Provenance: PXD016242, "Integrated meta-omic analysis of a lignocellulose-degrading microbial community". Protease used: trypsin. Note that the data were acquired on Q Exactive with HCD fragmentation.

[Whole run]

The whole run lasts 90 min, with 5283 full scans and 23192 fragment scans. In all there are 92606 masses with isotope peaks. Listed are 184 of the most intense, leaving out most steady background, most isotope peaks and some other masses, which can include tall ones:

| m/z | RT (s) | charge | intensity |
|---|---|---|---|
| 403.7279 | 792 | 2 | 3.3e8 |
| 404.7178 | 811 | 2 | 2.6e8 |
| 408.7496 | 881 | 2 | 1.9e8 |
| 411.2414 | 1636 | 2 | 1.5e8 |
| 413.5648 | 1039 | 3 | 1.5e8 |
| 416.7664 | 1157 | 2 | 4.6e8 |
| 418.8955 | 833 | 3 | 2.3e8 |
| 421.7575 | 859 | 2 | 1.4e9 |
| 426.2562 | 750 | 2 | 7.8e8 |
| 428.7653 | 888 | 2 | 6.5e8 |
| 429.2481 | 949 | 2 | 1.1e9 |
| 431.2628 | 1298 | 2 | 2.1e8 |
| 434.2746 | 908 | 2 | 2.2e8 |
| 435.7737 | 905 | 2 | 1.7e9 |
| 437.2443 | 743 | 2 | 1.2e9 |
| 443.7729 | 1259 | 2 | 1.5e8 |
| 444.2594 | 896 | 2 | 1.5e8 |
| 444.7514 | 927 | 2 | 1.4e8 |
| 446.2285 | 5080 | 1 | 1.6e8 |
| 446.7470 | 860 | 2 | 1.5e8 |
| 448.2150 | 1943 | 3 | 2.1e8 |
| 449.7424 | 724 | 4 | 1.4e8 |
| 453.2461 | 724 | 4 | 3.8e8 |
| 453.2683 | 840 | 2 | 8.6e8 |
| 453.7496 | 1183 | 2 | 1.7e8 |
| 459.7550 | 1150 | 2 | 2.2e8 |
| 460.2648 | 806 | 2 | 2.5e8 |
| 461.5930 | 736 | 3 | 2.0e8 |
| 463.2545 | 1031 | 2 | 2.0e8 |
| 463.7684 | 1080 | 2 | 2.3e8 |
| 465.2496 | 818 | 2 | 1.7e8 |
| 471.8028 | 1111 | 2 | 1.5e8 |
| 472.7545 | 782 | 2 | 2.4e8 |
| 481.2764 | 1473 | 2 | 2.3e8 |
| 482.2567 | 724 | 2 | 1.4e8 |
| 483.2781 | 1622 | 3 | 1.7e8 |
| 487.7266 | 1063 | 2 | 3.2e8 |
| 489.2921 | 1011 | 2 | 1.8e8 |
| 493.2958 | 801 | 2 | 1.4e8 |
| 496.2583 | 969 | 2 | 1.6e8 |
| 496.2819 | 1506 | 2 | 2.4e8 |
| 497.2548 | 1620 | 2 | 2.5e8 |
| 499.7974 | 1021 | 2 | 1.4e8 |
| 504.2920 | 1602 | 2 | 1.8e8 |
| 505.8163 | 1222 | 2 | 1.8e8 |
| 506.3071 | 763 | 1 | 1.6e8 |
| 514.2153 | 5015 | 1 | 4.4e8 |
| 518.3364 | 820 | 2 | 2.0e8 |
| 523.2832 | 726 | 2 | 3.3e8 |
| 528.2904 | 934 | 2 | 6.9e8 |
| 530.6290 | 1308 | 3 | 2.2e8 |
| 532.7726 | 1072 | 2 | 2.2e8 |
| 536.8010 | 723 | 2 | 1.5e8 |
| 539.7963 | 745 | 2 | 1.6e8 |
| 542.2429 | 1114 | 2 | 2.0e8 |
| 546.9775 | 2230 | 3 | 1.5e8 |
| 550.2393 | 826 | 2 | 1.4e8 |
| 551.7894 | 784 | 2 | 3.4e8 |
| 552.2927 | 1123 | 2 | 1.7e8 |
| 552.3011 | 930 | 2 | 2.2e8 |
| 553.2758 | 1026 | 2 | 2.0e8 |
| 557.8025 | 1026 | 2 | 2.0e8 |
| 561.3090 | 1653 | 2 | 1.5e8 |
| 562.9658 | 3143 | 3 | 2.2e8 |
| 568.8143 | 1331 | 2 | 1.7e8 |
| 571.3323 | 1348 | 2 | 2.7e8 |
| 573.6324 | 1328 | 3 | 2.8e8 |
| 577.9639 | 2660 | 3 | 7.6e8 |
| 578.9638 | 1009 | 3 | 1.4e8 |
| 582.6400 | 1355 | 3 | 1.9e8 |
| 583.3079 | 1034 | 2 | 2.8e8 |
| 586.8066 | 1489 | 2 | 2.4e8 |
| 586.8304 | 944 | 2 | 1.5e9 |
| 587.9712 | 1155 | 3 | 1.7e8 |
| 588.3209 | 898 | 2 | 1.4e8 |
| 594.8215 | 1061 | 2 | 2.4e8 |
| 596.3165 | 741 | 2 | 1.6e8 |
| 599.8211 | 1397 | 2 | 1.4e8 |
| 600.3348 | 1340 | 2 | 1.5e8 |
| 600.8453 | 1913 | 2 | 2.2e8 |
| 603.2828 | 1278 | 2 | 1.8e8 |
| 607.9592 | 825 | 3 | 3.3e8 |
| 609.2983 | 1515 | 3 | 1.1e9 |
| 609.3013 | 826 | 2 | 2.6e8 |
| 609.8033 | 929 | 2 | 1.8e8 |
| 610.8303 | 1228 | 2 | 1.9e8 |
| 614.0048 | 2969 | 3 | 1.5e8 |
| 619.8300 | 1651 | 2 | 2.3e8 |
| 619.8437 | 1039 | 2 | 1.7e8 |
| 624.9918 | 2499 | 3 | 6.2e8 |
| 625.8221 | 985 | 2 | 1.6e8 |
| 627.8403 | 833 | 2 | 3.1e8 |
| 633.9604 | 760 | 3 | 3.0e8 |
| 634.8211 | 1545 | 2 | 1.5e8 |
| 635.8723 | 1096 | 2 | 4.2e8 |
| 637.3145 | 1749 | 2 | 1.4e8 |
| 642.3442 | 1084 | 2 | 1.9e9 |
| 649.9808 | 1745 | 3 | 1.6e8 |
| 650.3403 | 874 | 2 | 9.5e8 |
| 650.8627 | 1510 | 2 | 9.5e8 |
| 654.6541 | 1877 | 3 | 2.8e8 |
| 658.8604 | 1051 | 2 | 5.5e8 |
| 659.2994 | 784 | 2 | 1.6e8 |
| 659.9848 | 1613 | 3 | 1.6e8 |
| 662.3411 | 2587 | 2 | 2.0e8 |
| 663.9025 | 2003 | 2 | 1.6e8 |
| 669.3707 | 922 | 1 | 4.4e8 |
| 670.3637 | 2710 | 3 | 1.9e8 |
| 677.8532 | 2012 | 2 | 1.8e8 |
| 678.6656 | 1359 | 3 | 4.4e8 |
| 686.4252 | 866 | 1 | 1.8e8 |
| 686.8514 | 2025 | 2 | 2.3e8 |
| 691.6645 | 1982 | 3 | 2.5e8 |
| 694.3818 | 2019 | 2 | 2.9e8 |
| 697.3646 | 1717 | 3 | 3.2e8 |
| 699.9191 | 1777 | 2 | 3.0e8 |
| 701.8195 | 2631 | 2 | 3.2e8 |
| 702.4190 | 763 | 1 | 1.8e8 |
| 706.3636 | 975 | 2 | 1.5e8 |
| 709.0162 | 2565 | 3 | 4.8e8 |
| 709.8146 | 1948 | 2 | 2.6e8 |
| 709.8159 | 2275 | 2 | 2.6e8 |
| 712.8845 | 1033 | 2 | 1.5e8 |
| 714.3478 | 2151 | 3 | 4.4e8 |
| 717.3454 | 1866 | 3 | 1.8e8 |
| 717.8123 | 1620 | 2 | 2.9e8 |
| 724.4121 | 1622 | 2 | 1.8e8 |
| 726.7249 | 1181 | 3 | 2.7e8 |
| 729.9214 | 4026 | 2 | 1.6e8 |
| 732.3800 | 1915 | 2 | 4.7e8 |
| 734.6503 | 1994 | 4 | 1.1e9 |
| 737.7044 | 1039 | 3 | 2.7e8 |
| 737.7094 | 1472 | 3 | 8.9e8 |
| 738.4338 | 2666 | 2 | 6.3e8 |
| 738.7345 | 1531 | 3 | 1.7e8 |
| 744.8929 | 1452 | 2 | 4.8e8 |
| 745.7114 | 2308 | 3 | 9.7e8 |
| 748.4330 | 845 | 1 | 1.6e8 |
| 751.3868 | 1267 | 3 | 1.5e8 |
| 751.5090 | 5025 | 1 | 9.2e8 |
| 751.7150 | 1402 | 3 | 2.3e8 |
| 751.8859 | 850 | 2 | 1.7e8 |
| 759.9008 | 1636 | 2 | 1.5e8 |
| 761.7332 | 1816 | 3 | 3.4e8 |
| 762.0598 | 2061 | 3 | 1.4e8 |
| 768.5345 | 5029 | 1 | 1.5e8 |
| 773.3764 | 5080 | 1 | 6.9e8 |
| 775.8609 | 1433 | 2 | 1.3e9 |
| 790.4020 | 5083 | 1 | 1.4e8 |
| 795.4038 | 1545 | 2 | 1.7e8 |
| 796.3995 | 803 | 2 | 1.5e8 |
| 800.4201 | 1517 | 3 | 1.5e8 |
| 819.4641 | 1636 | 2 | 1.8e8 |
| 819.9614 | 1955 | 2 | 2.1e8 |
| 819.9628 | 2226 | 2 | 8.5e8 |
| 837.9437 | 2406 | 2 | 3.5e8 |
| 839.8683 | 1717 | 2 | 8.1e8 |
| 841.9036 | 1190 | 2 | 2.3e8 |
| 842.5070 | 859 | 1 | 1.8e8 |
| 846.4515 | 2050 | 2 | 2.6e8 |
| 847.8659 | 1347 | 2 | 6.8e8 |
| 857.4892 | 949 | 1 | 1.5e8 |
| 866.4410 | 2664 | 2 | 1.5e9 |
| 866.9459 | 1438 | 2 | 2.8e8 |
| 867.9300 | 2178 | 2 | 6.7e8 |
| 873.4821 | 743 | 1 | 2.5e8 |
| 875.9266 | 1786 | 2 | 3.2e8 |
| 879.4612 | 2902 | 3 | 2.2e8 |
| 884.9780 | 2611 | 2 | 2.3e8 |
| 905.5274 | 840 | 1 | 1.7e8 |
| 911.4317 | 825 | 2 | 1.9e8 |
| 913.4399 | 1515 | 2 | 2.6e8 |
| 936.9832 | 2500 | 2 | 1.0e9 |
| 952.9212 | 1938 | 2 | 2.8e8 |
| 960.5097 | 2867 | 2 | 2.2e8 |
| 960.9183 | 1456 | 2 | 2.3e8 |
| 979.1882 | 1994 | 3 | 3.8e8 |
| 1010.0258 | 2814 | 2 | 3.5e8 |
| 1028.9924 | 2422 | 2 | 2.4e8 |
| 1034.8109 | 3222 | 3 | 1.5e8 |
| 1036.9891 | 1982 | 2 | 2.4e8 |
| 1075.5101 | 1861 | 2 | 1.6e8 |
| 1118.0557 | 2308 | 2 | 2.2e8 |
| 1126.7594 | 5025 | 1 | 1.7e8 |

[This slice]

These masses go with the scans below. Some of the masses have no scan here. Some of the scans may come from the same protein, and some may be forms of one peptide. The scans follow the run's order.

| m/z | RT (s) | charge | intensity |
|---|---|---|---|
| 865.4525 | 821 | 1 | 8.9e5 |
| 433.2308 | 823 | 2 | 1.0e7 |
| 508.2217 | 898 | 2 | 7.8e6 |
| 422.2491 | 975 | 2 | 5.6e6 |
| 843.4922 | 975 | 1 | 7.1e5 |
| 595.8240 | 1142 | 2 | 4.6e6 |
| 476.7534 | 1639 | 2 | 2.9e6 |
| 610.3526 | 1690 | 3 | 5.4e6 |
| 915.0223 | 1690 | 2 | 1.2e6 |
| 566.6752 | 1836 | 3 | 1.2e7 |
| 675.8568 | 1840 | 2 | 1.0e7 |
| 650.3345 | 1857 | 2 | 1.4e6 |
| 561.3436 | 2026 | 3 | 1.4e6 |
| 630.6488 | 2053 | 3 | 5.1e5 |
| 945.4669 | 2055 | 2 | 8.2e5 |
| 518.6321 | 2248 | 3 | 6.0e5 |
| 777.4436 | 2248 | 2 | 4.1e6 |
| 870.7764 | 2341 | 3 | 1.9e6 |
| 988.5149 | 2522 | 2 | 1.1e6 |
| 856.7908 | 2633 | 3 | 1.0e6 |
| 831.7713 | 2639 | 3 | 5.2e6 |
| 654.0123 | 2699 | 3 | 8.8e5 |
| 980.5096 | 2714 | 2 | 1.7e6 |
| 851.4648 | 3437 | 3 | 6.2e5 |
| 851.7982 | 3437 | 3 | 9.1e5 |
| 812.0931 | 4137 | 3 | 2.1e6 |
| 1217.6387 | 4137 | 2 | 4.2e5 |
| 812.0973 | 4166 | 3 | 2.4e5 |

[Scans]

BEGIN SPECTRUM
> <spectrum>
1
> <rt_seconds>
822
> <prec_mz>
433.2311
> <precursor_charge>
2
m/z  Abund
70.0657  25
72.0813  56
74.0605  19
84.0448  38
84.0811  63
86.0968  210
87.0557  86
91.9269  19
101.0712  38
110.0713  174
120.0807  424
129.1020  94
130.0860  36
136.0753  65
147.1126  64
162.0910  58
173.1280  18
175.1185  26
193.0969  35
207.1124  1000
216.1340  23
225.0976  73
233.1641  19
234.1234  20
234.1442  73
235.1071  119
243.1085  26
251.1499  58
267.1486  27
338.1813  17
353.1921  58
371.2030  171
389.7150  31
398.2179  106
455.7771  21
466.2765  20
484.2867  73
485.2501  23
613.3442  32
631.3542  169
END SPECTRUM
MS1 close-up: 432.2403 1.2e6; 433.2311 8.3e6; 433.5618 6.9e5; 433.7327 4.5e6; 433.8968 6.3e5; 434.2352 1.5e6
Suggested sequence: SFFLHSK
Est. probability: 99%
Source protein: 6-hydroxymethylpterin diphosphokinase MptE-like domain-containing protein (Cthe_2233, A3DHK6, Acetivibrio thermocellus)
Marked peaks: {"immonium K-17": 84.08, "immonium L/I": 86.10, "immonium H": 110.07, "immonium F": 120.08, "y(1)-18": 129.10, "y(1)-17": 130.09, "y(1)": 147.11, "a(2)": 207.11, "y(2)-18": 216.13, "internal HS": 225.10, "y(2)": 234.14, "b(2)": 235.11, "internal LH": 251.15, "internal LHS": 338.18, "y(3)-18": 353.19, "y(3)": 371.20, "y(6)^2+": 389.72, "internal FLH": 398.22, "y(4)-18": 466.28, "y(4)": 484.29, "internal FLHS": 485.25, "y(5)-18": 613.34, "y(5)": 631.35}

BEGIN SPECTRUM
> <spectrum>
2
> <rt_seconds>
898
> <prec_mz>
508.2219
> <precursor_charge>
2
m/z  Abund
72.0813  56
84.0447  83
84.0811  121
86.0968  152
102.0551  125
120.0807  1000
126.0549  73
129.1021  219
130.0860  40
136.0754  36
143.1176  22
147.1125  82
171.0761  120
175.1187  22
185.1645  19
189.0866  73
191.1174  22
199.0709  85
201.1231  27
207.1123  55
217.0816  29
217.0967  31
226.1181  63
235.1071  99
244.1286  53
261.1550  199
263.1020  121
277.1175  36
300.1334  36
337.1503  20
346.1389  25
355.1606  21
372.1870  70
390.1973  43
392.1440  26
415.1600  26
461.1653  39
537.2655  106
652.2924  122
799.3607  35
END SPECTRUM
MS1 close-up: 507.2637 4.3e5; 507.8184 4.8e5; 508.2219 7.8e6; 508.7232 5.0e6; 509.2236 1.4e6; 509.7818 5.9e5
Suggested sequence: ESFDFENK
Est. probability: 99%
Source protein: 6-hydroxymethylpterin diphosphokinase MptE-like domain-containing protein (Cthe_2233, A3DHK6, Acetivibrio thermocellus)
Marked peaks: {"immonium E-18": 84.04, "immonium K-17": 84.08, "a(1)": 102.06, "immonium F": 120.08, "y(1)-18": 129.10, "y(1)-17": 130.09, "y(1)": 147.11, "a(2)": 189.09, "b(2)-18": 199.07, "internal SF-28": 207.11, "b(2)": 217.08, "internal SF-18": 217.10, "internal SF": 235.11, "y(2)-17": 244.13, "y(2)": 261.16, "internal FD": 263.10, "internal FE": 277.12, "b(3)-18": 346.14, "y(3)-18": 372.19, "y(3)": 390.20, "internal DFE": 392.14, "b(4)-18": 461.17, "y(4)": 537.27, "y(5)": 652.29, "y(6)": 799.36}

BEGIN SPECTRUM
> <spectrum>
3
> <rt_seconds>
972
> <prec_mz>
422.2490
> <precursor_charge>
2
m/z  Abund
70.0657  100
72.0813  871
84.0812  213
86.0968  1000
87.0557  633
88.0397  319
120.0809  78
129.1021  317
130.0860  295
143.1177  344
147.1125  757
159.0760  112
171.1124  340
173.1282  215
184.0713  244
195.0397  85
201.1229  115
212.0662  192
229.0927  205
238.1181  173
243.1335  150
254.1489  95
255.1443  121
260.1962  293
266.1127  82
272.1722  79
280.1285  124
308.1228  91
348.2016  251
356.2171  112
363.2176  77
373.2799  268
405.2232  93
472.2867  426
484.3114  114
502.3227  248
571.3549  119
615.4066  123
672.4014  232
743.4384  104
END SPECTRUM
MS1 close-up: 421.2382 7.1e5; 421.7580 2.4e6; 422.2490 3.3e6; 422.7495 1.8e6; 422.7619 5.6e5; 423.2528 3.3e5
Suggested sequence: NNLELLK
Est. probability: 95%
Source protein: 6-hydroxymethylpterin diphosphokinase MptE-like domain-containing protein (Cthe_2233, A3DHK6, Acetivibrio thermocellus)
Marked peaks: {"immonium K-17": 84.08, "immonium L/I": 86.10, "a(1)": 87.06, "y(1)-18": 129.10, "y(1)-17": 130.09, "y(1)": 147.11, "b(2)-17": 212.07, "b(2)": 229.09, "internal LE": 243.13, "y(2)": 260.20, "internal LEL": 356.22, "y(3)": 373.28, "y(4)-18": 484.31, "y(4)": 502.32, "y(5)": 615.41}
Apparently also in the isolation window: VATVSLPR (2+), giving b(2) 171.11, y(2) 272.17, y(4) 472.29, y(5) 571.35, y(6) 672.40, y(7) 743.44

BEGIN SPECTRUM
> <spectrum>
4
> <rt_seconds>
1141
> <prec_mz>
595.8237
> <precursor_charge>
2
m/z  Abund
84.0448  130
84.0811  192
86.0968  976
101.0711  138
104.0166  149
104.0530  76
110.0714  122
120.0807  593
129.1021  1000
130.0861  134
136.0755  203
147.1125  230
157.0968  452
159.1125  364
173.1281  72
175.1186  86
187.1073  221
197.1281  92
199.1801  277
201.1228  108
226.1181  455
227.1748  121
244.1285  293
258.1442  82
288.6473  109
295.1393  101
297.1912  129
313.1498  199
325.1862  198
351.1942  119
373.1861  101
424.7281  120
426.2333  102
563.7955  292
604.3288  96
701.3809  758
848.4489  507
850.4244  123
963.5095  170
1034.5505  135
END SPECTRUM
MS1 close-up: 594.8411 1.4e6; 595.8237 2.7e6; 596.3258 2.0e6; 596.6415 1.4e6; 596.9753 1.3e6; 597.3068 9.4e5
Suggested sequence: GVSVFPSQIEK
Est. probability: 99%
Source protein: Phenylacetate--CoA ligase (HA285_00505, A0A7J4MTJ9, Methanothermobacter thermautotrophicus)
Marked peaks: {"immonium E-18": 84.04, "immonium K-17": 84.08, "immonium L/I": 86.10, "immonium Q": 101.07, "immonium F": 120.08, "a(2)": 129.10, "y(1)-17": 130.09, "y(1)": 147.11, "b(2)": 157.10, "internal VS-28": 159.11, "internal VS": 187.11, "b(3)-18": 226.12, "b(3)": 244.13, "y(2)-18": 258.14, "internal PSQ-18": 295.14, "internal PSQ": 313.15, "b(4)-18": 325.19, "y(6)^2+": 351.19, "y(7)^2+": 424.73, "internal PSQI": 426.23, "y(5)": 604.33, "y(6)": 701.38, "y(7)": 848.45, "y(9)": 1034.55}

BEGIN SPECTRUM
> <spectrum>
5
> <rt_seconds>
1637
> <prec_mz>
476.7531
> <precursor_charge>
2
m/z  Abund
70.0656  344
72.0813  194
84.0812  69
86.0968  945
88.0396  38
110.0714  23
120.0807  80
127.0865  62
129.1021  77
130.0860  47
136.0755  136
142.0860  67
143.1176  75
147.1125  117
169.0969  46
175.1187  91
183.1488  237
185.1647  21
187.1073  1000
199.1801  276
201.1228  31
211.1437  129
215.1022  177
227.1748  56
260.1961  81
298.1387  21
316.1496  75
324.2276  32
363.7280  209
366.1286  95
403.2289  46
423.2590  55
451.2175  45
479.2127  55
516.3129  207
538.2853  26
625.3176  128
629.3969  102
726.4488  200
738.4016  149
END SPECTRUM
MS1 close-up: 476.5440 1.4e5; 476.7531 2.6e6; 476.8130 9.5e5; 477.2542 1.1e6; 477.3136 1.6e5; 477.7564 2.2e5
Suggested sequence: DVISDYLK
Est. probability: 98%
Source protein: 6-hydroxymethylpterin diphosphokinase MptE-like domain-containing protein (Cthe_2233, A3DHK6, Acetivibrio thermocellus)
Marked peaks: {"immonium V": 72.08, "immonium K-17": 84.08, "immonium L/I": 86.10, "a(1)": 88.04, "y(1)-18": 129.10, "y(1)-17": 130.09, "immonium Y": 136.08, "y(1)": 147.11, "a(2)": 187.11, "internal IS": 201.12, "b(2)": 215.10, "y(2)": 260.20, "internal ISD-18": 298.14, "internal ISD": 316.15, "internal SDY": 366.13, "y(3)": 423.26, "internal ISDY": 479.21, "y(4)": 538.29, "y(5)": 625.32, "y(6)": 738.40}
Apparently also in the isolation window: LIPLLVER (2+), giving y(1) 175.12, b(2) 227.17, b(3) 324.23, y(3) 403.23, y(4) 516.31, y(5) 629.40, y(6) 726.45

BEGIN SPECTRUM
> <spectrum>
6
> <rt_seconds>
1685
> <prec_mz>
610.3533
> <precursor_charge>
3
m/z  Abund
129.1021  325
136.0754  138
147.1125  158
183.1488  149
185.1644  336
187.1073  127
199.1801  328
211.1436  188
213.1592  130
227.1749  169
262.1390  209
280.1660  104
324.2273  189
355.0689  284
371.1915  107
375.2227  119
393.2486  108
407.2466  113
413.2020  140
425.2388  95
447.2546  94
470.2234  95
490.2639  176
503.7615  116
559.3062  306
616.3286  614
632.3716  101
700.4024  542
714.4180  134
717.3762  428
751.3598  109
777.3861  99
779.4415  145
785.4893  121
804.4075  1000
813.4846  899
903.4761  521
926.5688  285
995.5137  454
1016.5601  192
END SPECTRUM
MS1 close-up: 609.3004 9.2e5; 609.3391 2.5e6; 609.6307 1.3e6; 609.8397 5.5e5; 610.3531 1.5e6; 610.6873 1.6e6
Suggested sequence: FKDVPIIIVSTGPSLDK
Est. probability: 99%
Source protein: 6-hydroxymethylpterin diphosphokinase MptE-like domain-containing protein (Cthe_2233, A3DHK6, Acetivibrio thermocellus)
Marked peaks: {"y(1)-18": 129.10, "y(1)": 147.11, "internal PI-28": 183.15, "internal IV-28": 185.16, "internal VS": 187.11, "internal II-28": 199.18, "internal PI": 211.14, "internal IV": 213.16, "internal II": 227.17, "y(2)": 262.14, "internal PII": 324.23, "y(3)": 375.22, "b(7)^2+": 407.25, "internal PSLD": 413.20, "internal DVPI": 425.24, "b(4)": 490.26, "y(5)": 559.31, "y(6)": 616.33, "b(6)": 700.40, "y(7)": 717.38, "a(7)": 785.49, "y(8)": 804.41, "b(7)": 813.48, "y(9)": 903.48, "b(8)": 926.57, "y(10)": 1016.56}

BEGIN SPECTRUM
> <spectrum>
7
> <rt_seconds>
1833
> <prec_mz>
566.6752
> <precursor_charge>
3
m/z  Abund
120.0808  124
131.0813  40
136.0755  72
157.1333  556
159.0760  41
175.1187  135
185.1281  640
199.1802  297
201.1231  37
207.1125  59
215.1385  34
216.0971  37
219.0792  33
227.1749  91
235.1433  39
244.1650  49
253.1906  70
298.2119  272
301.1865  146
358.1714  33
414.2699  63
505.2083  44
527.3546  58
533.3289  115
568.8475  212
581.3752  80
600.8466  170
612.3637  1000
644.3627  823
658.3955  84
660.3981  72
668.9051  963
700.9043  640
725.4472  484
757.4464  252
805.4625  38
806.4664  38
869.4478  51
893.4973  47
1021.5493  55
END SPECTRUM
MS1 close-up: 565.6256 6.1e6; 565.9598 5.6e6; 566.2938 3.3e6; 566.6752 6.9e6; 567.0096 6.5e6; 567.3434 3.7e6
Suggested sequence: ALIISAGSALRPLLM(+15.99)R
Est. probability: 40%
Source protein: 6-hydroxymethylpterin diphosphokinase MptE-like domain-containing protein (Cthe_2233, A3DHK6, Acetivibrio thermocellus), if the peptide is right
Marked peaks: {"internal SA-28": 131.08, "a(2)": 157.13, "internal SA": 159.08, "y(1)": 175.12, "b(2)": 185.13, "internal LI-28": 199.18, "internal IS": 201.12, "internal SAG": 216.10, "internal LI": 227.17, "b(3)": 298.21, "y(11)-64^2+": 568.85, "y(5)-64": 581.38, "y(11)^2+": 600.85, "y(12)-64^2+": 612.36, "y(12)^2+": 644.36, "y(13)-64^2+": 668.91, "y(13)^2+": 700.90, "y(14)-64^2+": 725.45, "y(14)^2+": 757.45}

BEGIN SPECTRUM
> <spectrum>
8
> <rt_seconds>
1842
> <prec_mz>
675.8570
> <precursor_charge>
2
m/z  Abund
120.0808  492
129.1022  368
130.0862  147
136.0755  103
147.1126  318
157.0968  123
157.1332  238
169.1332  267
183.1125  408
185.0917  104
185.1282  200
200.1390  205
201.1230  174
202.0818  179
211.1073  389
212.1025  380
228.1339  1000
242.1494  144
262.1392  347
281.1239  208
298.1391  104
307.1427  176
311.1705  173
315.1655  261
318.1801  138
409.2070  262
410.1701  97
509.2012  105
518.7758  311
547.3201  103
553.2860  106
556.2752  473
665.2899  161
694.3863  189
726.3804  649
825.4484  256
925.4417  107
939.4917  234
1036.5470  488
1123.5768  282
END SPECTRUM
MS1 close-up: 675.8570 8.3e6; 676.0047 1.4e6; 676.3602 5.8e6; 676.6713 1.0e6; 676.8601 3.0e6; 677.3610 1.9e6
Suggested sequence: LNSPNVGIFFDK
Est. probability: 99%
Source protein: 6-hydroxymethylpterin diphosphokinase MptE-like domain-containing protein (Cthe_2233, A3DHK6, Acetivibrio thermocellus)
Marked peaks: {"immonium F": 120.08, "y(1)-18": 129.10, "y(1)-17": 130.09, "y(1)": 147.11, "internal VG": 157.10, "internal SP": 185.09, "a(2)": 200.14, "internal NS": 202.08, "b(2)-17": 211.11, "internal PN": 212.10, "b(2)": 228.13, "y(2)": 262.14, "b(3)-17": 298.14, "internal PNV": 311.17, "b(3)": 315.17, "internal GIF": 318.18, "y(3)": 409.21, "internal FFD": 410.17, "y(9)^2+": 518.78, "y(10)-18^2+": 553.29, "y(4)": 556.28, "y(6)": 726.38, "y(7)": 825.45, "y(8)": 939.49, "y(9)": 1036.55, "y(10)": 1123.58}

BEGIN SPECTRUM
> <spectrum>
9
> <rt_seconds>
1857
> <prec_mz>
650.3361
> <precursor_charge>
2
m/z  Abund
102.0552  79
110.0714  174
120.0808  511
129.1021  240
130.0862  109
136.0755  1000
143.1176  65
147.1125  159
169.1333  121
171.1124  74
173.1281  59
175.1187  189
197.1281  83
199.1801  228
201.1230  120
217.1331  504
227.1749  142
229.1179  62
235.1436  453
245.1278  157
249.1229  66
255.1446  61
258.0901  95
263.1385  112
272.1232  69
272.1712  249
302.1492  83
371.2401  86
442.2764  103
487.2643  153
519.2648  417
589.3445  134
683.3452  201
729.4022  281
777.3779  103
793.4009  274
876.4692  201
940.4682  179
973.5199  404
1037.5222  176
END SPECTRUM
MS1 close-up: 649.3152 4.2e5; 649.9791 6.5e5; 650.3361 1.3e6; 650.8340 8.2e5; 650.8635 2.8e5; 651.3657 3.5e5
Suggested sequence: VYPFGM(+15.99)FAVPR
Est. probability: 90%
Source protein: Phenylacetate--CoA ligase (HA285_00505, A0A7J4MTJ9, Methanothermobacter thermautotrophicus)
Marked peaks: {"immonium F": 120.08, "immonium Y": 136.08, "internal AV-28": 143.12, "internal VP-28": 169.13, "internal AV": 171.11, "y(1)": 175.12, "internal VP": 197.13, "a(2)": 235.14, "b(2)-18": 245.13, "y(2)-17": 255.14, "b(2)": 263.14, "y(2)": 272.17, "internal PFG": 302.15, "y(3)": 371.24, "y(4)": 442.28, "y(9)-64^2+": 487.26, "y(9)^2+": 519.26, "y(5)": 589.34, "y(7)-64": 729.40, "y(7)": 793.40, "y(8)-64": 876.47, "y(8)": 940.47, "y(9)-64": 973.52, "y(9)": 1037.52}

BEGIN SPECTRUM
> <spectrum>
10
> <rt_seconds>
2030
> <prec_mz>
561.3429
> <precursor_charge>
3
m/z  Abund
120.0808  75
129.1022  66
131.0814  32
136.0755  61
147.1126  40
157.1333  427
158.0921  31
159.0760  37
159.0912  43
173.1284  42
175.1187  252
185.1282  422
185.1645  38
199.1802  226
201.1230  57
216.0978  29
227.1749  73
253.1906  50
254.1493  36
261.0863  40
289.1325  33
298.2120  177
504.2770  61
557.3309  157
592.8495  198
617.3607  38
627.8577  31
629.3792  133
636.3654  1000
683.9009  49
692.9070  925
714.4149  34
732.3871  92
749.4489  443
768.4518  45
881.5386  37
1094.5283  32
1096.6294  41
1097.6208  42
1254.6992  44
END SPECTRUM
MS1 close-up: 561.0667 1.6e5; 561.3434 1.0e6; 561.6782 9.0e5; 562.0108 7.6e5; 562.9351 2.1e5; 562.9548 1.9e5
Suggested sequence: ALIISAGSALRPLLMR
Est. probability: 90%
Source protein: 6-hydroxymethylpterin diphosphokinase MptE-like domain-containing protein (Cthe_2233, A3DHK6, Acetivibrio thermocellus)
Marked peaks: {"internal SA-28": 131.08, "a(2)": 157.13, "y(1)-17": 158.09, "internal SA": 159.08, "internal IS-28": 173.13, "y(1)": 175.12, "b(2)": 185.13, "internal LI-28": 199.18, "internal IS": 201.12, "internal SAG": 216.10, "internal LI": 227.17, "y(2)-17": 289.13, "b(3)": 298.21, "y(10)^2+": 557.33, "y(11)^2+": 592.85, "y(12)-17^2+": 627.86, "y(5)": 629.38, "y(12)^2+": 636.37, "y(13)-18^2+": 683.90, "y(13)^2+": 692.91, "y(14)^2+": 749.45, "y(6)-17": 768.45, "y(7)-17": 881.54, "y(10)-17": 1096.63, "y(12)-17": 1254.70}

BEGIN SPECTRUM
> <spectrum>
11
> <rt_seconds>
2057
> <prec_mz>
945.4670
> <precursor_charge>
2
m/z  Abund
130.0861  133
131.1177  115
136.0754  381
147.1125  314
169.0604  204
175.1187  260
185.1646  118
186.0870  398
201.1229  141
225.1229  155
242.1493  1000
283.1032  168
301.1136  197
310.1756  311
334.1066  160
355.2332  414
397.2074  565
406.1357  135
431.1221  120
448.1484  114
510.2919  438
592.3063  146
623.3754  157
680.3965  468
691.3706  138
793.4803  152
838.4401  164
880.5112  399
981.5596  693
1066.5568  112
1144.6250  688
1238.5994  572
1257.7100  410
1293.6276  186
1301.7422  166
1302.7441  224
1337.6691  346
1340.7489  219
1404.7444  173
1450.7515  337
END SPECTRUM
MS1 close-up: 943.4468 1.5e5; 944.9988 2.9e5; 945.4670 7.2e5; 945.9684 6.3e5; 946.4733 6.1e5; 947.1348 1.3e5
Suggested sequence: GQNGEM(+15.99)LYTSLGLLSYK
Est. probability: 99%
Source protein: 6-hydroxymethylpterin diphosphokinase MptE-like domain-containing protein (Cthe_2233, A3DHK6, Acetivibrio thermocellus)
Marked peaks: {"y(1)-17": 130.09, "immonium Y": 136.08, "y(1)": 147.11, "b(2)-17": 169.06, "b(2)": 186.09, "internal SL": 201.12, "b(3)-17": 283.10, "internal NGE": 301.11, "y(2)": 310.18, "internal GEM(+15.99)": 334.11, "y(3)": 397.21, "internal NGEM(+15.99)": 448.15, "y(4)": 510.29, "y(5)": 623.38, "y(6)": 680.40, "y(7)": 793.48, "y(8)": 880.51, "y(9)": 981.56, "y(10)": 1144.63, "y(11)": 1257.71, "y(12)-64": 1340.75, "y(12)": 1404.74}

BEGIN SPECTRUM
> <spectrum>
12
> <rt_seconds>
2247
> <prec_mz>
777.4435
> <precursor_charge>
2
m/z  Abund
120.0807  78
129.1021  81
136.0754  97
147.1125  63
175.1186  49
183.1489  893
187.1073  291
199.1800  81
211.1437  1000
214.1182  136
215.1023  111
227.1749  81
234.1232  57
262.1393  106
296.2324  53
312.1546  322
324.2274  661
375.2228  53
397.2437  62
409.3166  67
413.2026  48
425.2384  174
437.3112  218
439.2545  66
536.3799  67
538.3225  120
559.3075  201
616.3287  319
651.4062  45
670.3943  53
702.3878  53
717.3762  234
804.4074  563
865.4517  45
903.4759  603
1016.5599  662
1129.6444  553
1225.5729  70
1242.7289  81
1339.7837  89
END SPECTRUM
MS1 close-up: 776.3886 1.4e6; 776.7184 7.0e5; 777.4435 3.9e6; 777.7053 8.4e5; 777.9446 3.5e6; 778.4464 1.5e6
Relative to scan 6, the neutral mass is about 275.17 Da lighter. Shared peaks include scan 6's y(2), y(3), y(5), y(6), y(7), y(8), y(9) and y(10). Shifted by that mass: scan 6's b(4) to 215.10 (b(2) here), b(6) to 425.24 (b(4) here), b(7) to 538.32 (b(5) here), b(8) to 651.41 (b(6) here).
Suggested sequence: DVPIIIVSTGPSLDK
Est. probability: 99%
Source protein: 6-hydroxymethylpterin diphosphokinase MptE-like domain-containing protein (Cthe_2233, A3DHK6, Acetivibrio thermocellus)
Marked peaks: {"y(1)-18": 129.10, "y(1)": 147.11, "internal PI-28": 183.15, "a(2)": 187.11, "internal II-28": 199.18, "internal PI": 211.14, "b(2)": 215.10, "internal II": 227.17, "y(2)": 262.14, "b(3)": 312.15, "internal PII": 324.23, "y(3)": 375.22, "a(4)": 397.24, "internal PSLD": 413.20, "b(4)": 425.24, "internal PIII": 437.31, "internal PIIIV": 536.38, "b(5)": 538.32, "y(5)": 559.31, "y(6)": 616.33, "b(6)": 651.41, "y(13)^2+": 670.39, "y(7)": 717.38, "y(8)": 804.41, "y(9)": 903.48, "y(10)": 1016.56, "y(11)": 1129.64, "y(12)": 1242.73, "y(13)": 1339.78}

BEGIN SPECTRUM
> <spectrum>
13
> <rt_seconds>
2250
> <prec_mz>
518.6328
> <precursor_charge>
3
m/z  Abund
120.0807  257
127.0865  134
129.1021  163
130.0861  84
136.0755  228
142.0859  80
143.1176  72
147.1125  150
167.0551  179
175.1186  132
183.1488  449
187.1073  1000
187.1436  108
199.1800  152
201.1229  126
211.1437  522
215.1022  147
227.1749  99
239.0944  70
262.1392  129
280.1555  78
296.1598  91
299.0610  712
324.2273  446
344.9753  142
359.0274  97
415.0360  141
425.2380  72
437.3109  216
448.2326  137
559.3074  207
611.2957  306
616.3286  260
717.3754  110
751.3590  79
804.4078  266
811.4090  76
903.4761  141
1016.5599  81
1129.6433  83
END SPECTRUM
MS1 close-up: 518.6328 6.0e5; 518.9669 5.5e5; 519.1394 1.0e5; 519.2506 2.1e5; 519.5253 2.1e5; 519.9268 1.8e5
The same neutral mass as scan 12, in a different charge state and at about the same time. The peaks in common include scan 12's y(2), y(5), y(6), y(7), y(8), y(9), y(10) and y(11).
Suggested sequence: DVPIIIVSTGPSLDK
Est. probability: 99%
Source protein: 6-hydroxymethylpterin diphosphokinase MptE-like domain-containing protein (Cthe_2233, A3DHK6, Acetivibrio thermocellus)
Marked peaks: {"y(1)-18": 129.10, "y(1)-17": 130.09, "y(1)": 147.11, "a(2)": 187.11, "b(2)": 215.10, "y(2)": 262.14, "y(5)^2+": 280.16, "internal PII": 324.23, "b(4)": 425.24, "internal PIII": 437.31, "y(5)": 559.31, "y(6)": 616.33, "y(7)": 717.38, "y(8)": 804.41, "y(9)": 903.48, "y(10)": 1016.56, "y(11)": 1129.64}

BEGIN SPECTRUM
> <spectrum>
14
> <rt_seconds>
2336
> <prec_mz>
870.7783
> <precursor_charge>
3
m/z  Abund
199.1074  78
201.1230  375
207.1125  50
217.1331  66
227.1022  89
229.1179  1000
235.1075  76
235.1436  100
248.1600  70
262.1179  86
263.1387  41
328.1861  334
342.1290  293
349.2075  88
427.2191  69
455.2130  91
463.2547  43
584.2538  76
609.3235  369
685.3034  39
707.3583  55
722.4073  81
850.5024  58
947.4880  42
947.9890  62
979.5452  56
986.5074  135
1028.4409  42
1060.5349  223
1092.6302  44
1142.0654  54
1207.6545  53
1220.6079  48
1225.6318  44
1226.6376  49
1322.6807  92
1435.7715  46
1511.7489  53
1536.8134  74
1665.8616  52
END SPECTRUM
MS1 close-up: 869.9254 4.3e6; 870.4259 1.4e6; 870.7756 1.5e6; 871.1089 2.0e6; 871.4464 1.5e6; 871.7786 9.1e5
Suggested sequence: VEVYPEDIETLDDIEKLPYTTK
Est. probability: 99%
Source protein: Phenylacetate--CoA ligase (HA285_00505, A0A7J4MTJ9, Methanothermobacter thermautotrophicus)
Marked peaks: {"internal PE-28": 199.11, "a(2)": 201.12, "internal PE": 227.10, "b(2)": 229.12, "internal VY-28": 235.14, "y(2)": 248.16, "internal VY": 263.14, "b(3)": 328.19, "internal PED": 342.13, "y(3)": 349.21, "internal PEDI": 455.21, "internal PEDIE": 584.25, "y(5)": 609.32, "internal PEDIET": 685.30, "y(6)": 722.41, "y(7)": 850.50, "y(16)^2+": 947.49, "y(16)^2+ isotope": 947.99, "y(8)": 979.55, "y(18)^2+": 1060.53, "y(9)": 1092.63, "y(19)^2+": 1142.07, "y(10)": 1207.65, "y(11)": 1322.68, "y(12)": 1435.77, "y(13)": 1536.81, "y(14)": 1665.86}

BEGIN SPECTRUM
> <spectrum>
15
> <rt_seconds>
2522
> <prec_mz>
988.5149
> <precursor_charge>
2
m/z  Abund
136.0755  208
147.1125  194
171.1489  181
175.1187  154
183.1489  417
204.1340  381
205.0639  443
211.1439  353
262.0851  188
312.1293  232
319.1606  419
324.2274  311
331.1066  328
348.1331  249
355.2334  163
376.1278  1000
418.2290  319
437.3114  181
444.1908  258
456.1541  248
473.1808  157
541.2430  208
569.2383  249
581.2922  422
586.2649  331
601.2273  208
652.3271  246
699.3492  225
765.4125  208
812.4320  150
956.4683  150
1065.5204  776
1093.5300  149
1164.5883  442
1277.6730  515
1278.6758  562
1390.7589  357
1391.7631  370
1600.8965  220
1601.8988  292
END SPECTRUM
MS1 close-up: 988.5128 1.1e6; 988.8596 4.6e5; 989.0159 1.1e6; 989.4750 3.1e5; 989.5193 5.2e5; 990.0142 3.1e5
Suggested sequence: M(+15.99)GGNPIILVGQDLAYVDGK
Est. probability: 99%
Source protein: 6-hydroxymethylpterin diphosphokinase MptE-like domain-containing protein (Cthe_2233, A3DHK6, Acetivibrio thermocellus)
Marked peaks: {"immonium Y": 136.08, "y(1)": 147.11, "internal PI-28": 183.15, "y(2)": 204.13, "b(2)": 205.06, "internal PI": 211.14, "b(3)": 262.09, "b(4)-64": 312.13, "y(3)": 319.16, "internal PII": 324.23, "a(4)": 348.13, "b(4)": 376.13, "y(4)": 418.23, "internal PIIL": 437.31, "b(5)-17": 456.15, "b(5)": 473.18, "b(6)-17": 569.24, "y(5)": 581.29, "b(6)": 586.26, "y(6)": 652.33, "b(7)": 699.35, "y(7)": 765.41, "b(8)": 812.43, "y(10)": 1065.52, "y(11)": 1164.59, "y(12)": 1277.67, "y(12) isotope": 1278.68, "y(13)": 1390.76, "y(13) isotope": 1391.76, "y(15)": 1600.90, "y(15) isotope": 1601.90}

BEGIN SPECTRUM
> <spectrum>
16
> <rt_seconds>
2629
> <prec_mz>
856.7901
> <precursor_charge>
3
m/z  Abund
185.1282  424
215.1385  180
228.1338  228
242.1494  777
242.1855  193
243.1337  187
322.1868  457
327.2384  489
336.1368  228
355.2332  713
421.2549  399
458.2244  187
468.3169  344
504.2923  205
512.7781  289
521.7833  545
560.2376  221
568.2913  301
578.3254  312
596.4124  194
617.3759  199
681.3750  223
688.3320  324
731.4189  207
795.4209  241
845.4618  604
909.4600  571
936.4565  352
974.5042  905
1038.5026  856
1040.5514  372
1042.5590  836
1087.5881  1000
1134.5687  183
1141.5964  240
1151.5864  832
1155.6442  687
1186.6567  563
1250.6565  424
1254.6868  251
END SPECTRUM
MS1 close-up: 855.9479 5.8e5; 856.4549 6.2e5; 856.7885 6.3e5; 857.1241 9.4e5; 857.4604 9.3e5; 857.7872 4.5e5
Suggested sequence: IAGLLKPDSM(+15.99)LYVIENNLM(+15.99)VFR
Est. probability: 99%
Source protein: 6-hydroxymethylpterin diphosphokinase MptE-like domain-containing protein (Cthe_2233, A3DHK6, Acetivibrio thermocellus)
Marked peaks: {"b(2)": 185.13, "internal IE-28": 215.14, "internal NL": 228.13, "b(3)": 242.15, "internal LK": 242.19, "internal IE": 243.13, "y(2)": 322.19, "a(4)": 327.24, "b(4)": 355.23, "y(3)": 421.25, "b(5)": 468.32, "y(4)-64": 504.29, "b(10)-18^2+": 512.78, "b(10)^2+": 521.78, "internal PDSM(+15.99)L": 560.24, "y(4)": 568.29, "b(11)^2+": 578.33, "b(6)": 596.41, "y(5)-64": 617.38, "y(5)": 681.38, "y(6)-64": 731.42, "y(6)": 795.42, "y(7)-64": 845.46, "y(7)": 909.46, "y(8)-64": 974.50, "y(8)": 1038.50, "b(10)": 1042.56, "y(9)-64": 1087.59, "y(9)-17": 1134.57, "y(9)": 1151.59, "b(11)": 1155.64, "y(10)-64": 1186.66, "y(10)": 1250.66}

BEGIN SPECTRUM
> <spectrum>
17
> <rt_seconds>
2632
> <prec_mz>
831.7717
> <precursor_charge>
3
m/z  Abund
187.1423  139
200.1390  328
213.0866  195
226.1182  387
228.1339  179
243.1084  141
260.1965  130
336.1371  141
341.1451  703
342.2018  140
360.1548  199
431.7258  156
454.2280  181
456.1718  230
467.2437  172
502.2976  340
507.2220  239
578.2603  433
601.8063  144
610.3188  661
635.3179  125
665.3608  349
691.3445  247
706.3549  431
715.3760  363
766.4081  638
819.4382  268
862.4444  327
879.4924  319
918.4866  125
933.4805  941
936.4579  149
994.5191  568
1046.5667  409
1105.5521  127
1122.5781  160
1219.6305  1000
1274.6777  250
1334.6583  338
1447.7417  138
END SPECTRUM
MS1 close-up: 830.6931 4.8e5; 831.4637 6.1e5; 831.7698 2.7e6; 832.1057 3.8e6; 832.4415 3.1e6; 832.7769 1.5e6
Suggested sequence: NIKPDFFAIIDPQDITYNQIK
Est. probability: 99%
Source protein: 6-hydroxymethylpterin diphosphokinase MptE-like domain-containing protein (Cthe_2233, A3DHK6, Acetivibrio thermocellus)
Marked peaks: {"a(2)": 200.14, "internal PD": 213.09, "internal PQ": 226.12, "b(2)": 228.13, "internal NQ": 243.11, "y(2)": 260.20, "internal DPQ": 341.15, "internal IID": 342.20, "internal PDF": 360.15, "b(7)^2+": 431.73, "internal IDPQ": 454.23, "internal DPQD": 456.17, "b(8)^2+": 467.24, "y(4)": 502.30, "internal PDFF": 507.22, "internal PDFFA": 578.26, "y(10)-17^2+": 601.81, "y(10)^2+": 610.32, "y(5)": 665.36, "internal PDFFAI": 691.34, "b(6)": 715.38, "y(6)": 766.41, "b(7)": 862.44, "y(7)": 879.49, "b(8)": 933.48, "y(8)": 994.52, "b(9)": 1046.57, "y(9)-17": 1105.55, "y(9)": 1122.58, "y(10)": 1219.63, "b(11)": 1274.68, "y(11)": 1334.66, "y(12)": 1447.74}

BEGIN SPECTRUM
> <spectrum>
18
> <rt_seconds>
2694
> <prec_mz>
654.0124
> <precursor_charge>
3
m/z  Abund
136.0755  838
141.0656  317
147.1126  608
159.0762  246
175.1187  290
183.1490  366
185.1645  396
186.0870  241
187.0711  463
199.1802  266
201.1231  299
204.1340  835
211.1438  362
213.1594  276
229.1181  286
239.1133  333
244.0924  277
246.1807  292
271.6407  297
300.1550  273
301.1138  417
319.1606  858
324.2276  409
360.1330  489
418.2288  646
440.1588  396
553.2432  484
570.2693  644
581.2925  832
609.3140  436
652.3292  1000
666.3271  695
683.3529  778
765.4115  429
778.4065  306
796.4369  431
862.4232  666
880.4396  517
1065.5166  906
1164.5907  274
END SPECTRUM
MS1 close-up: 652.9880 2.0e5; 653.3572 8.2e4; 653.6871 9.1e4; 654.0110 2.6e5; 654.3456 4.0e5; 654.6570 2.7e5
Against scan 15, this peptide measures about 16.00 Da lighter. The peaks in common include scan 15's y(2), y(3), y(4), y(5), y(6), y(7), y(10) and y(11). Moved by the same mass: scan 15's b(4) to 360.13, b(6) to 570.27, b(7) to 683.35, b(8) to 796.44.
Suggested sequence: MGGNPIILVGQDLAYVDGK
Est. probability: 99%
Source protein: 6-hydroxymethylpterin diphosphokinase MptE-like domain-containing protein (Cthe_2233, A3DHK6, Acetivibrio thermocellus)
Marked peaks: {"immonium Y": 136.08, "y(1)": 147.11, "internal PI-28": 183.15, "internal LV-28": 185.16, "internal GQ": 186.09, "internal DL-28": 201.12, "y(2)": 204.13, "internal PI": 211.14, "internal LV": 213.16, "internal DL": 229.12, "internal QD": 244.09, "internal DLA": 300.16, "internal GQD": 301.11, "y(3)": 319.16, "internal PII": 324.23, "b(4)": 360.13, "y(4)": 418.23, "b(5)-17": 440.16, "b(6)-17": 553.24, "b(6)": 570.27, "y(5)": 581.29, "y(6)": 652.33, "b(7)-17": 666.33, "b(7)": 683.35, "y(7)": 765.41, "b(8)": 796.44, "y(8)-18": 862.42, "y(8)": 880.44, "y(10)": 1065.52, "y(11)": 1164.59}

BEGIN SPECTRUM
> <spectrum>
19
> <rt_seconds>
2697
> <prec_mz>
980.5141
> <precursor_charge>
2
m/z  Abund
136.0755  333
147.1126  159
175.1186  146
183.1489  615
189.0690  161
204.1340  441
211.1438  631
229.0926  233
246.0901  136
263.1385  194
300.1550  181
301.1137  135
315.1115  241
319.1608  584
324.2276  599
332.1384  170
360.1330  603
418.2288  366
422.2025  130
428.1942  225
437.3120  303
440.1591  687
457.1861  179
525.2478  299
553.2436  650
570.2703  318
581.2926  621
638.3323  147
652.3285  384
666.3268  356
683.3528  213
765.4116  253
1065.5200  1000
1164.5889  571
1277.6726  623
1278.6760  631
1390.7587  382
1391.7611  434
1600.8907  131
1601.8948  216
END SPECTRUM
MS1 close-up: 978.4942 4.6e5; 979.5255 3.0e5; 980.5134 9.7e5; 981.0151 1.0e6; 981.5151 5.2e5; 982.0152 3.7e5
The same neutral mass as scan 18, at another charge and at about the same time. Recurring here: that scan's y(2), y(3), y(4), y(5), y(6), y(7), y(10) and y(11).
Suggested sequence: MGGNPIILVGQDLAYVDGK
Est. probability: 99%
Source protein: 6-hydroxymethylpterin diphosphokinase MptE-like domain-containing protein (Cthe_2233, A3DHK6, Acetivibrio thermocellus)
Marked peaks: {"immonium Y": 136.08, "y(1)": 147.11, "internal PI-28": 183.15, "b(2)": 189.07, "y(2)": 204.13, "internal PI": 211.14, "internal GGN": 229.09, "b(3)": 246.09, "internal YV": 263.14, "internal DLA": 300.16, "internal GQD": 301.11, "y(3)": 319.16, "internal PII": 324.23, "a(4)": 332.14, "b(4)": 360.13, "y(4)": 418.23, "internal PIIL": 437.31, "b(5)-17": 440.16, "b(5)": 457.19, "b(6)-17": 553.24, "b(6)": 570.27, "y(5)": 581.29, "y(6)": 652.33, "b(7)-17": 666.33, "b(7)": 683.35, "y(7)": 765.41, "y(10)": 1065.52, "y(11)": 1164.59, "y(12)": 1277.67, "y(12) isotope": 1278.68, "y(13)": 1390.76, "y(13) isotope": 1391.76, "y(15)": 1600.89, "y(15) isotope": 1601.89}

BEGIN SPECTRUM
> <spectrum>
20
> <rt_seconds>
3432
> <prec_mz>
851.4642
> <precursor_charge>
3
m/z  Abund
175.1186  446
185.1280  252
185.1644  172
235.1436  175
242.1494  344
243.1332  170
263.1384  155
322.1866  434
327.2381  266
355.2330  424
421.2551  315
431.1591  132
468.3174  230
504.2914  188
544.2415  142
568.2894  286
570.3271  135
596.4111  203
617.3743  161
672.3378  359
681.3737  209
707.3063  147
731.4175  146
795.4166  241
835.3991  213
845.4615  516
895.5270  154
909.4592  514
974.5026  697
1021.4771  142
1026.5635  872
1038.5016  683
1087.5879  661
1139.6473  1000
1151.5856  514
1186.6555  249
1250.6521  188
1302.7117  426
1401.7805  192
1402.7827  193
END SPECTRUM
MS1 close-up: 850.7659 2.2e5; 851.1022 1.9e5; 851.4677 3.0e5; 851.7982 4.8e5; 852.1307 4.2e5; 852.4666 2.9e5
Against scan 16, this peptide measures about 15.98 Da lighter. Recurring here: that scan's y(3), y(4), y(5), y(6), y(7), y(8), y(9) and y(10). Moved by the same mass, divided by the ion's charge: that scan's b(10) to 1026.56, b(11) to 1139.65, b(11)^2+ to 570.33.
Suggested sequence: IAGLLKPDSMLYVIENNLM(+15.99)VFR
Est. probability: 90%
Source protein: 6-hydroxymethylpterin diphosphokinase MptE-like domain-containing protein (Cthe_2233, A3DHK6, Acetivibrio thermocellus)
Marked peaks: {"y(1)": 175.12, "b(2)": 185.13, "internal YV-28": 235.14, "b(3)": 242.15, "internal IE": 243.13, "internal YV": 263.14, "y(2)": 322.19, "a(4)": 327.24, "b(4)": 355.23, "y(3)": 421.26, "internal PDSM": 431.16, "b(5)": 468.32, "y(4)-64": 504.29, "internal PDSML": 544.24, "y(4)": 568.29, "b(11)^2+": 570.33, "b(6)": 596.41, "y(5)-64": 617.37, "y(5)": 681.37, "internal PDSMLY": 707.31, "y(6)-64": 731.42, "y(6)": 795.42, "precursor-18^3+": 845.46, "b(9)": 895.53, "y(7)": 909.46, "y(8)-64": 974.50, "y(8)-17": 1021.48, "b(10)": 1026.56, "y(8)": 1038.50, "y(9)-64": 1087.59, "b(11)": 1139.65, "y(9)": 1151.59, "y(10)-64": 1186.66, "y(10)": 1250.65, "b(12)": 1302.71, "b(13)": 1401.78, "b(13) isotope": 1402.78}

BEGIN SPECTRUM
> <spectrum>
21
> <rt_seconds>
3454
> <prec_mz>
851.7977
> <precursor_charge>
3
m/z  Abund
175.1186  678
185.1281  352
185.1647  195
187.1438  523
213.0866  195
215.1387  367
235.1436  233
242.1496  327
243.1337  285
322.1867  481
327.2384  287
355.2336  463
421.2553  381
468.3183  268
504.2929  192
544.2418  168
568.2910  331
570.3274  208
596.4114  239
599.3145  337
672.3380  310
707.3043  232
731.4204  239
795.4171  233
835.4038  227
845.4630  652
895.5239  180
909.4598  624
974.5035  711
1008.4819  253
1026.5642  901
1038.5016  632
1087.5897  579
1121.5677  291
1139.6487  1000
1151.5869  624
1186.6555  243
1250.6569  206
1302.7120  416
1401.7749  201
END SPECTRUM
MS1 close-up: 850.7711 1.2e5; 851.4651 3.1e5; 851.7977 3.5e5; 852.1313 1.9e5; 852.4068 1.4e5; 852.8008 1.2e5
Suggested sequence: IAGLLKPDSMLYVIENNLM(+15.99)VFR as its M+1 isotope
Est. probability: 99%
Source protein: 6-hydroxymethylpterin diphosphokinase MptE-like domain-containing protein (Cthe_2233, A3DHK6, Acetivibrio thermocellus)
Marked peaks: {"y(1)": 175.12, "b(2)": 185.13, "internal PD": 213.09, "internal IE-28": 215.14, "b(3)": 242.15, "internal IE": 243.13, "y(2)": 322.19, "a(4)": 327.24, "b(4)": 355.23, "y(3)": 421.26, "b(5)": 468.32, "y(4)-64": 504.29, "internal PDSML": 544.24, "y(4)": 568.29, "b(11)^2+": 570.33, "b(6)": 596.41, "internal PDSMLY": 707.30, "y(6)-64": 731.42, "y(6)": 795.42, "y(7)-64": 845.46, "b(9)": 895.52, "y(7)": 909.46, "y(8)-64": 974.50, "b(10)": 1026.56, "y(8)": 1038.50, "y(9)-64": 1087.59, "b(11)": 1139.65, "y(9)": 1151.59, "y(10)-64": 1186.66, "y(10)": 1250.66, "b(12)": 1302.71, "b(13)": 1401.77}

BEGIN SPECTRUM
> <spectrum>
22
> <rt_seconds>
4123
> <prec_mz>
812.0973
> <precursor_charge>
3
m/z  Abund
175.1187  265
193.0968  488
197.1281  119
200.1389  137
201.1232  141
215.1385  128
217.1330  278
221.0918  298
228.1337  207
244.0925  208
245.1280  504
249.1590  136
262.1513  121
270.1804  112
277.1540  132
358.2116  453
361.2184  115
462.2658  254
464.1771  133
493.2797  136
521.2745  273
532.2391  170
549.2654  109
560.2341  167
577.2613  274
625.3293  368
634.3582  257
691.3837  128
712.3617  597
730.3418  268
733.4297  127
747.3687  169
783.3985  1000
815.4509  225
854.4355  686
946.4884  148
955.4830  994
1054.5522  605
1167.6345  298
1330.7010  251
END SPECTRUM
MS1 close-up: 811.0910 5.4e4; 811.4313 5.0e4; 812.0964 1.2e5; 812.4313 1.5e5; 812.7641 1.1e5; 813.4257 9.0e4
Suggested sequence: GYENIGIPFIYLVTAASYTVSR
Est. probability: 99%
Source protein: 6-hydroxymethylpterin diphosphokinase MptE-like domain-containing protein (Cthe_2233, A3DHK6, Acetivibrio thermocellus)
Marked peaks: {"y(1)": 175.12, "a(2)": 193.10, "internal NI-28": 200.14, "internal VT": 201.12, "internal PF-28": 217.13, "b(2)": 221.09, "internal NI": 228.13, "internal EN": 244.09, "internal PF": 245.13, "internal IY-28": 249.16, "y(2)": 262.15, "internal IY": 277.15, "internal IPF": 358.21, "y(3)": 361.22, "y(4)": 462.27, "b(4)": 464.18, "internal PFIY": 521.27, "a(5)": 549.27, "b(5)-17": 560.23, "b(5)": 577.26, "y(5)": 625.33, "internal PFIYL": 634.36, "y(6)": 712.36, "b(7)-17": 730.34, "internal PFIYLV": 733.43, "b(7)": 747.37, "y(7)": 783.40, "y(8)": 854.44, "y(9)": 955.48, "y(10)": 1054.55, "y(11)": 1167.63, "y(12)": 1330.70}

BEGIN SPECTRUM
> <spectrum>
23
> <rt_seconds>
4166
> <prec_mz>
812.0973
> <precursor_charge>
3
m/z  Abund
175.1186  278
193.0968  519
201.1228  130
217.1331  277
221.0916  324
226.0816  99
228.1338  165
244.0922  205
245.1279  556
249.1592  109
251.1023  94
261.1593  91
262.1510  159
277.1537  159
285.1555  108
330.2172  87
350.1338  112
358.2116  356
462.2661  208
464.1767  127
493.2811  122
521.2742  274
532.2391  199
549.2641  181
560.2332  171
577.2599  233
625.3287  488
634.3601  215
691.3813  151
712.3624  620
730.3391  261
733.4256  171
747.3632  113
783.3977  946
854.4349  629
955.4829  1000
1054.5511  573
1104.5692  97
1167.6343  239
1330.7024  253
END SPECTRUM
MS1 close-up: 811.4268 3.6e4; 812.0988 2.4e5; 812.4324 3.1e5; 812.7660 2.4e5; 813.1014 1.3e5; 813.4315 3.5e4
Same precursor as scan 22. Recurring here: scan 22's y(5), y(6), y(7), y(8), y(9), y(10), y(11) and y(12).
Suggested sequence: GYENIGIPFIYLVTAASYTVSR
Est. probability: 99%
Source protein: 6-hydroxymethylpterin diphosphokinase MptE-like domain-containing protein (Cthe_2233, A3DHK6, Acetivibrio thermocellus)
Marked peaks: {"y(1)": 175.12, "a(2)": 193.10, "internal VT": 201.12, "internal PF-28": 217.13, "b(2)": 221.09, "internal EN-18": 226.08, "internal NI": 228.13, "internal EN": 244.09, "internal PF": 245.13, "internal IY-28": 249.16, "internal SY": 251.10, "internal FI": 261.16, "y(2)": 262.15, "internal IY": 277.15, "internal NIG": 285.16, "b(3)": 350.13, "internal IPF": 358.21, "y(4)": 462.27, "b(4)": 464.18, "internal PFIY": 521.27, "a(5)": 549.26, "b(5)-17": 560.23, "b(5)": 577.26, "y(5)": 625.33, "internal PFIYL": 634.36, "y(6)": 712.36, "b(7)-17": 730.34, "internal PFIYLV": 733.43, "b(7)": 747.36, "y(7)": 783.40, "y(8)": 854.43, "y(9)": 955.48, "y(10)": 1054.55, "b(10)": 1104.57, "y(11)": 1167.63, "y(12)": 1330.70}

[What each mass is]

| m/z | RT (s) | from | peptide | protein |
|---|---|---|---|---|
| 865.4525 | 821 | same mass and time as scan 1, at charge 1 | SFFLHSK | 6-hydroxymethylpterin diphosphokinase MptE-like domain-containing protein (A3DHK6) |
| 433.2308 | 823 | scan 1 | SFFLHSK | 6-hydroxymethylpterin diphosphokinase MptE-like domain-containing protein (A3DHK6) |
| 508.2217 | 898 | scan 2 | ESFDFENK | 6-hydroxymethylpterin diphosphokinase MptE-like domain-containing protein (A3DHK6) |
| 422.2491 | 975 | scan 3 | NNLELLK | 6-hydroxymethylpterin diphosphokinase MptE-like domain-containing protein (A3DHK6) |
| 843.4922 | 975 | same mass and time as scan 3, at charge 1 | NNLELLK | 6-hydroxymethylpterin diphosphokinase MptE-like domain-containing protein (A3DHK6) |
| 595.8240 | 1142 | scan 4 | GVSVFPSQIEK | Phenylacetate--CoA ligase (A0A7J4MTJ9) |
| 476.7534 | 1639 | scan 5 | DVISDYLK | 6-hydroxymethylpterin diphosphokinase MptE-like domain-containing protein (A3DHK6) |
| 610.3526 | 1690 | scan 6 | FKDVPIIIVSTGPSLDK | 6-hydroxymethylpterin diphosphokinase MptE-like domain-containing protein (A3DHK6) |
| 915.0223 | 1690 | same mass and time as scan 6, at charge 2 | FKDVPIIIVSTGPSLDK | 6-hydroxymethylpterin diphosphokinase MptE-like domain-containing protein (A3DHK6) |
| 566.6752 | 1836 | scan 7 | ALIISAGSALRPLLM(+15.99)R (only a guess) | 6-hydroxymethylpterin diphosphokinase MptE-like domain-containing protein (A3DHK6), if the peptide is right |
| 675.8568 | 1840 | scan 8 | LNSPNVGIFFDK | 6-hydroxymethylpterin diphosphokinase MptE-like domain-containing protein (A3DHK6) |
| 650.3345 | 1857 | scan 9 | VYPFGM(+15.99)FAVPR | Phenylacetate--CoA ligase (A0A7J4MTJ9) |
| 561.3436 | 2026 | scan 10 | ALIISAGSALRPLLMR | 6-hydroxymethylpterin diphosphokinase MptE-like domain-containing protein (A3DHK6) |
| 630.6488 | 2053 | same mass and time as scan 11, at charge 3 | GQNGEM(+15.99)LYTSLGLLSYK | 6-hydroxymethylpterin diphosphokinase MptE-like domain-containing protein (A3DHK6) |
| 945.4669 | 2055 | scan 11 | GQNGEM(+15.99)LYTSLGLLSYK | 6-hydroxymethylpterin diphosphokinase MptE-like domain-containing protein (A3DHK6) |
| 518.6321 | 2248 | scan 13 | DVPIIIVSTGPSLDK | 6-hydroxymethylpterin diphosphokinase MptE-like domain-containing protein (A3DHK6) |
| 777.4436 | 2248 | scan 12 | DVPIIIVSTGPSLDK | 6-hydroxymethylpterin diphosphokinase MptE-like domain-containing protein (A3DHK6) |
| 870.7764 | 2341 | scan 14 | VEVYPEDIETLDDIEKLPYTTK | Phenylacetate--CoA ligase (A0A7J4MTJ9) |
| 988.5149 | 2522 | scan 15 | M(+15.99)GGNPIILVGQDLAYVDGK | 6-hydroxymethylpterin diphosphokinase MptE-like domain-containing protein (A3DHK6) |
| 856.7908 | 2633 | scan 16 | IAGLLKPDSM(+15.99)LYVIENNLM(+15.99)VFR | 6-hydroxymethylpterin diphosphokinase MptE-like domain-containing protein (A3DHK6) |
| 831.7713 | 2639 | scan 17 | NIKPDFFAIIDPQDITYNQIK | 6-hydroxymethylpterin diphosphokinase MptE-like domain-containing protein (A3DHK6) |
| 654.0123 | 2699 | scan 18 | MGGNPIILVGQDLAYVDGK | 6-hydroxymethylpterin diphosphokinase MptE-like domain-containing protein (A3DHK6) |
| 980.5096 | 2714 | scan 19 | MGGNPIILVGQDLAYVDGK | 6-hydroxymethylpterin diphosphokinase MptE-like domain-containing protein (A3DHK6) |
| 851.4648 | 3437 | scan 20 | IAGLLKPDSMLYVIENNLM(+15.99)VFR | 6-hydroxymethylpterin diphosphokinase MptE-like domain-containing protein (A3DHK6) |
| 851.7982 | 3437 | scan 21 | IAGLLKPDSMLYVIENNLM(+15.99)VFR as its M+1 isotope | 6-hydroxymethylpterin diphosphokinase MptE-like domain-containing protein (A3DHK6) |
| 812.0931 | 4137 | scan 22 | GYENIGIPFIYLVTAASYTVSR | 6-hydroxymethylpterin diphosphokinase MptE-like domain-containing protein (A3DHK6) |
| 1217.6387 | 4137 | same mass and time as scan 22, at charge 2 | GYENIGIPFIYLVTAASYTVSR | 6-hydroxymethylpterin diphosphokinase MptE-like domain-containing protein (A3DHK6) |
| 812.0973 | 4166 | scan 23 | GYENIGIPFIYLVTAASYTVSR | 6-hydroxymethylpterin diphosphokinase MptE-like domain-containing protein (A3DHK6) |

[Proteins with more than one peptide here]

- Scans 1, 2, 3, 5, 6, 8, 10, 11, 12, 13, 15, 16, 17, 18, 19, 20, 21, 22 and 23: 13 peptides of 6-hydroxymethylpterin diphosphokinase MptE-like domain-containing protein (Cthe_2233, A3DHK6, Acetivibrio thermocellus). These scans cover residues 6-12, 56-62, 98-119, 212-240, 252-310, 348-366, 390-406 and 440-455 of its 470 residues. Scan 7 may belong here too.
- Scans 4, 9 and 14: 3 peptides of Phenylacetate--CoA ligase (HA285_00505, A0A7J4MTJ9, Methanothermobacter thermautotrophicus). These scans cover residues 44-65, 71-81 and 333-343 of its 431 residues.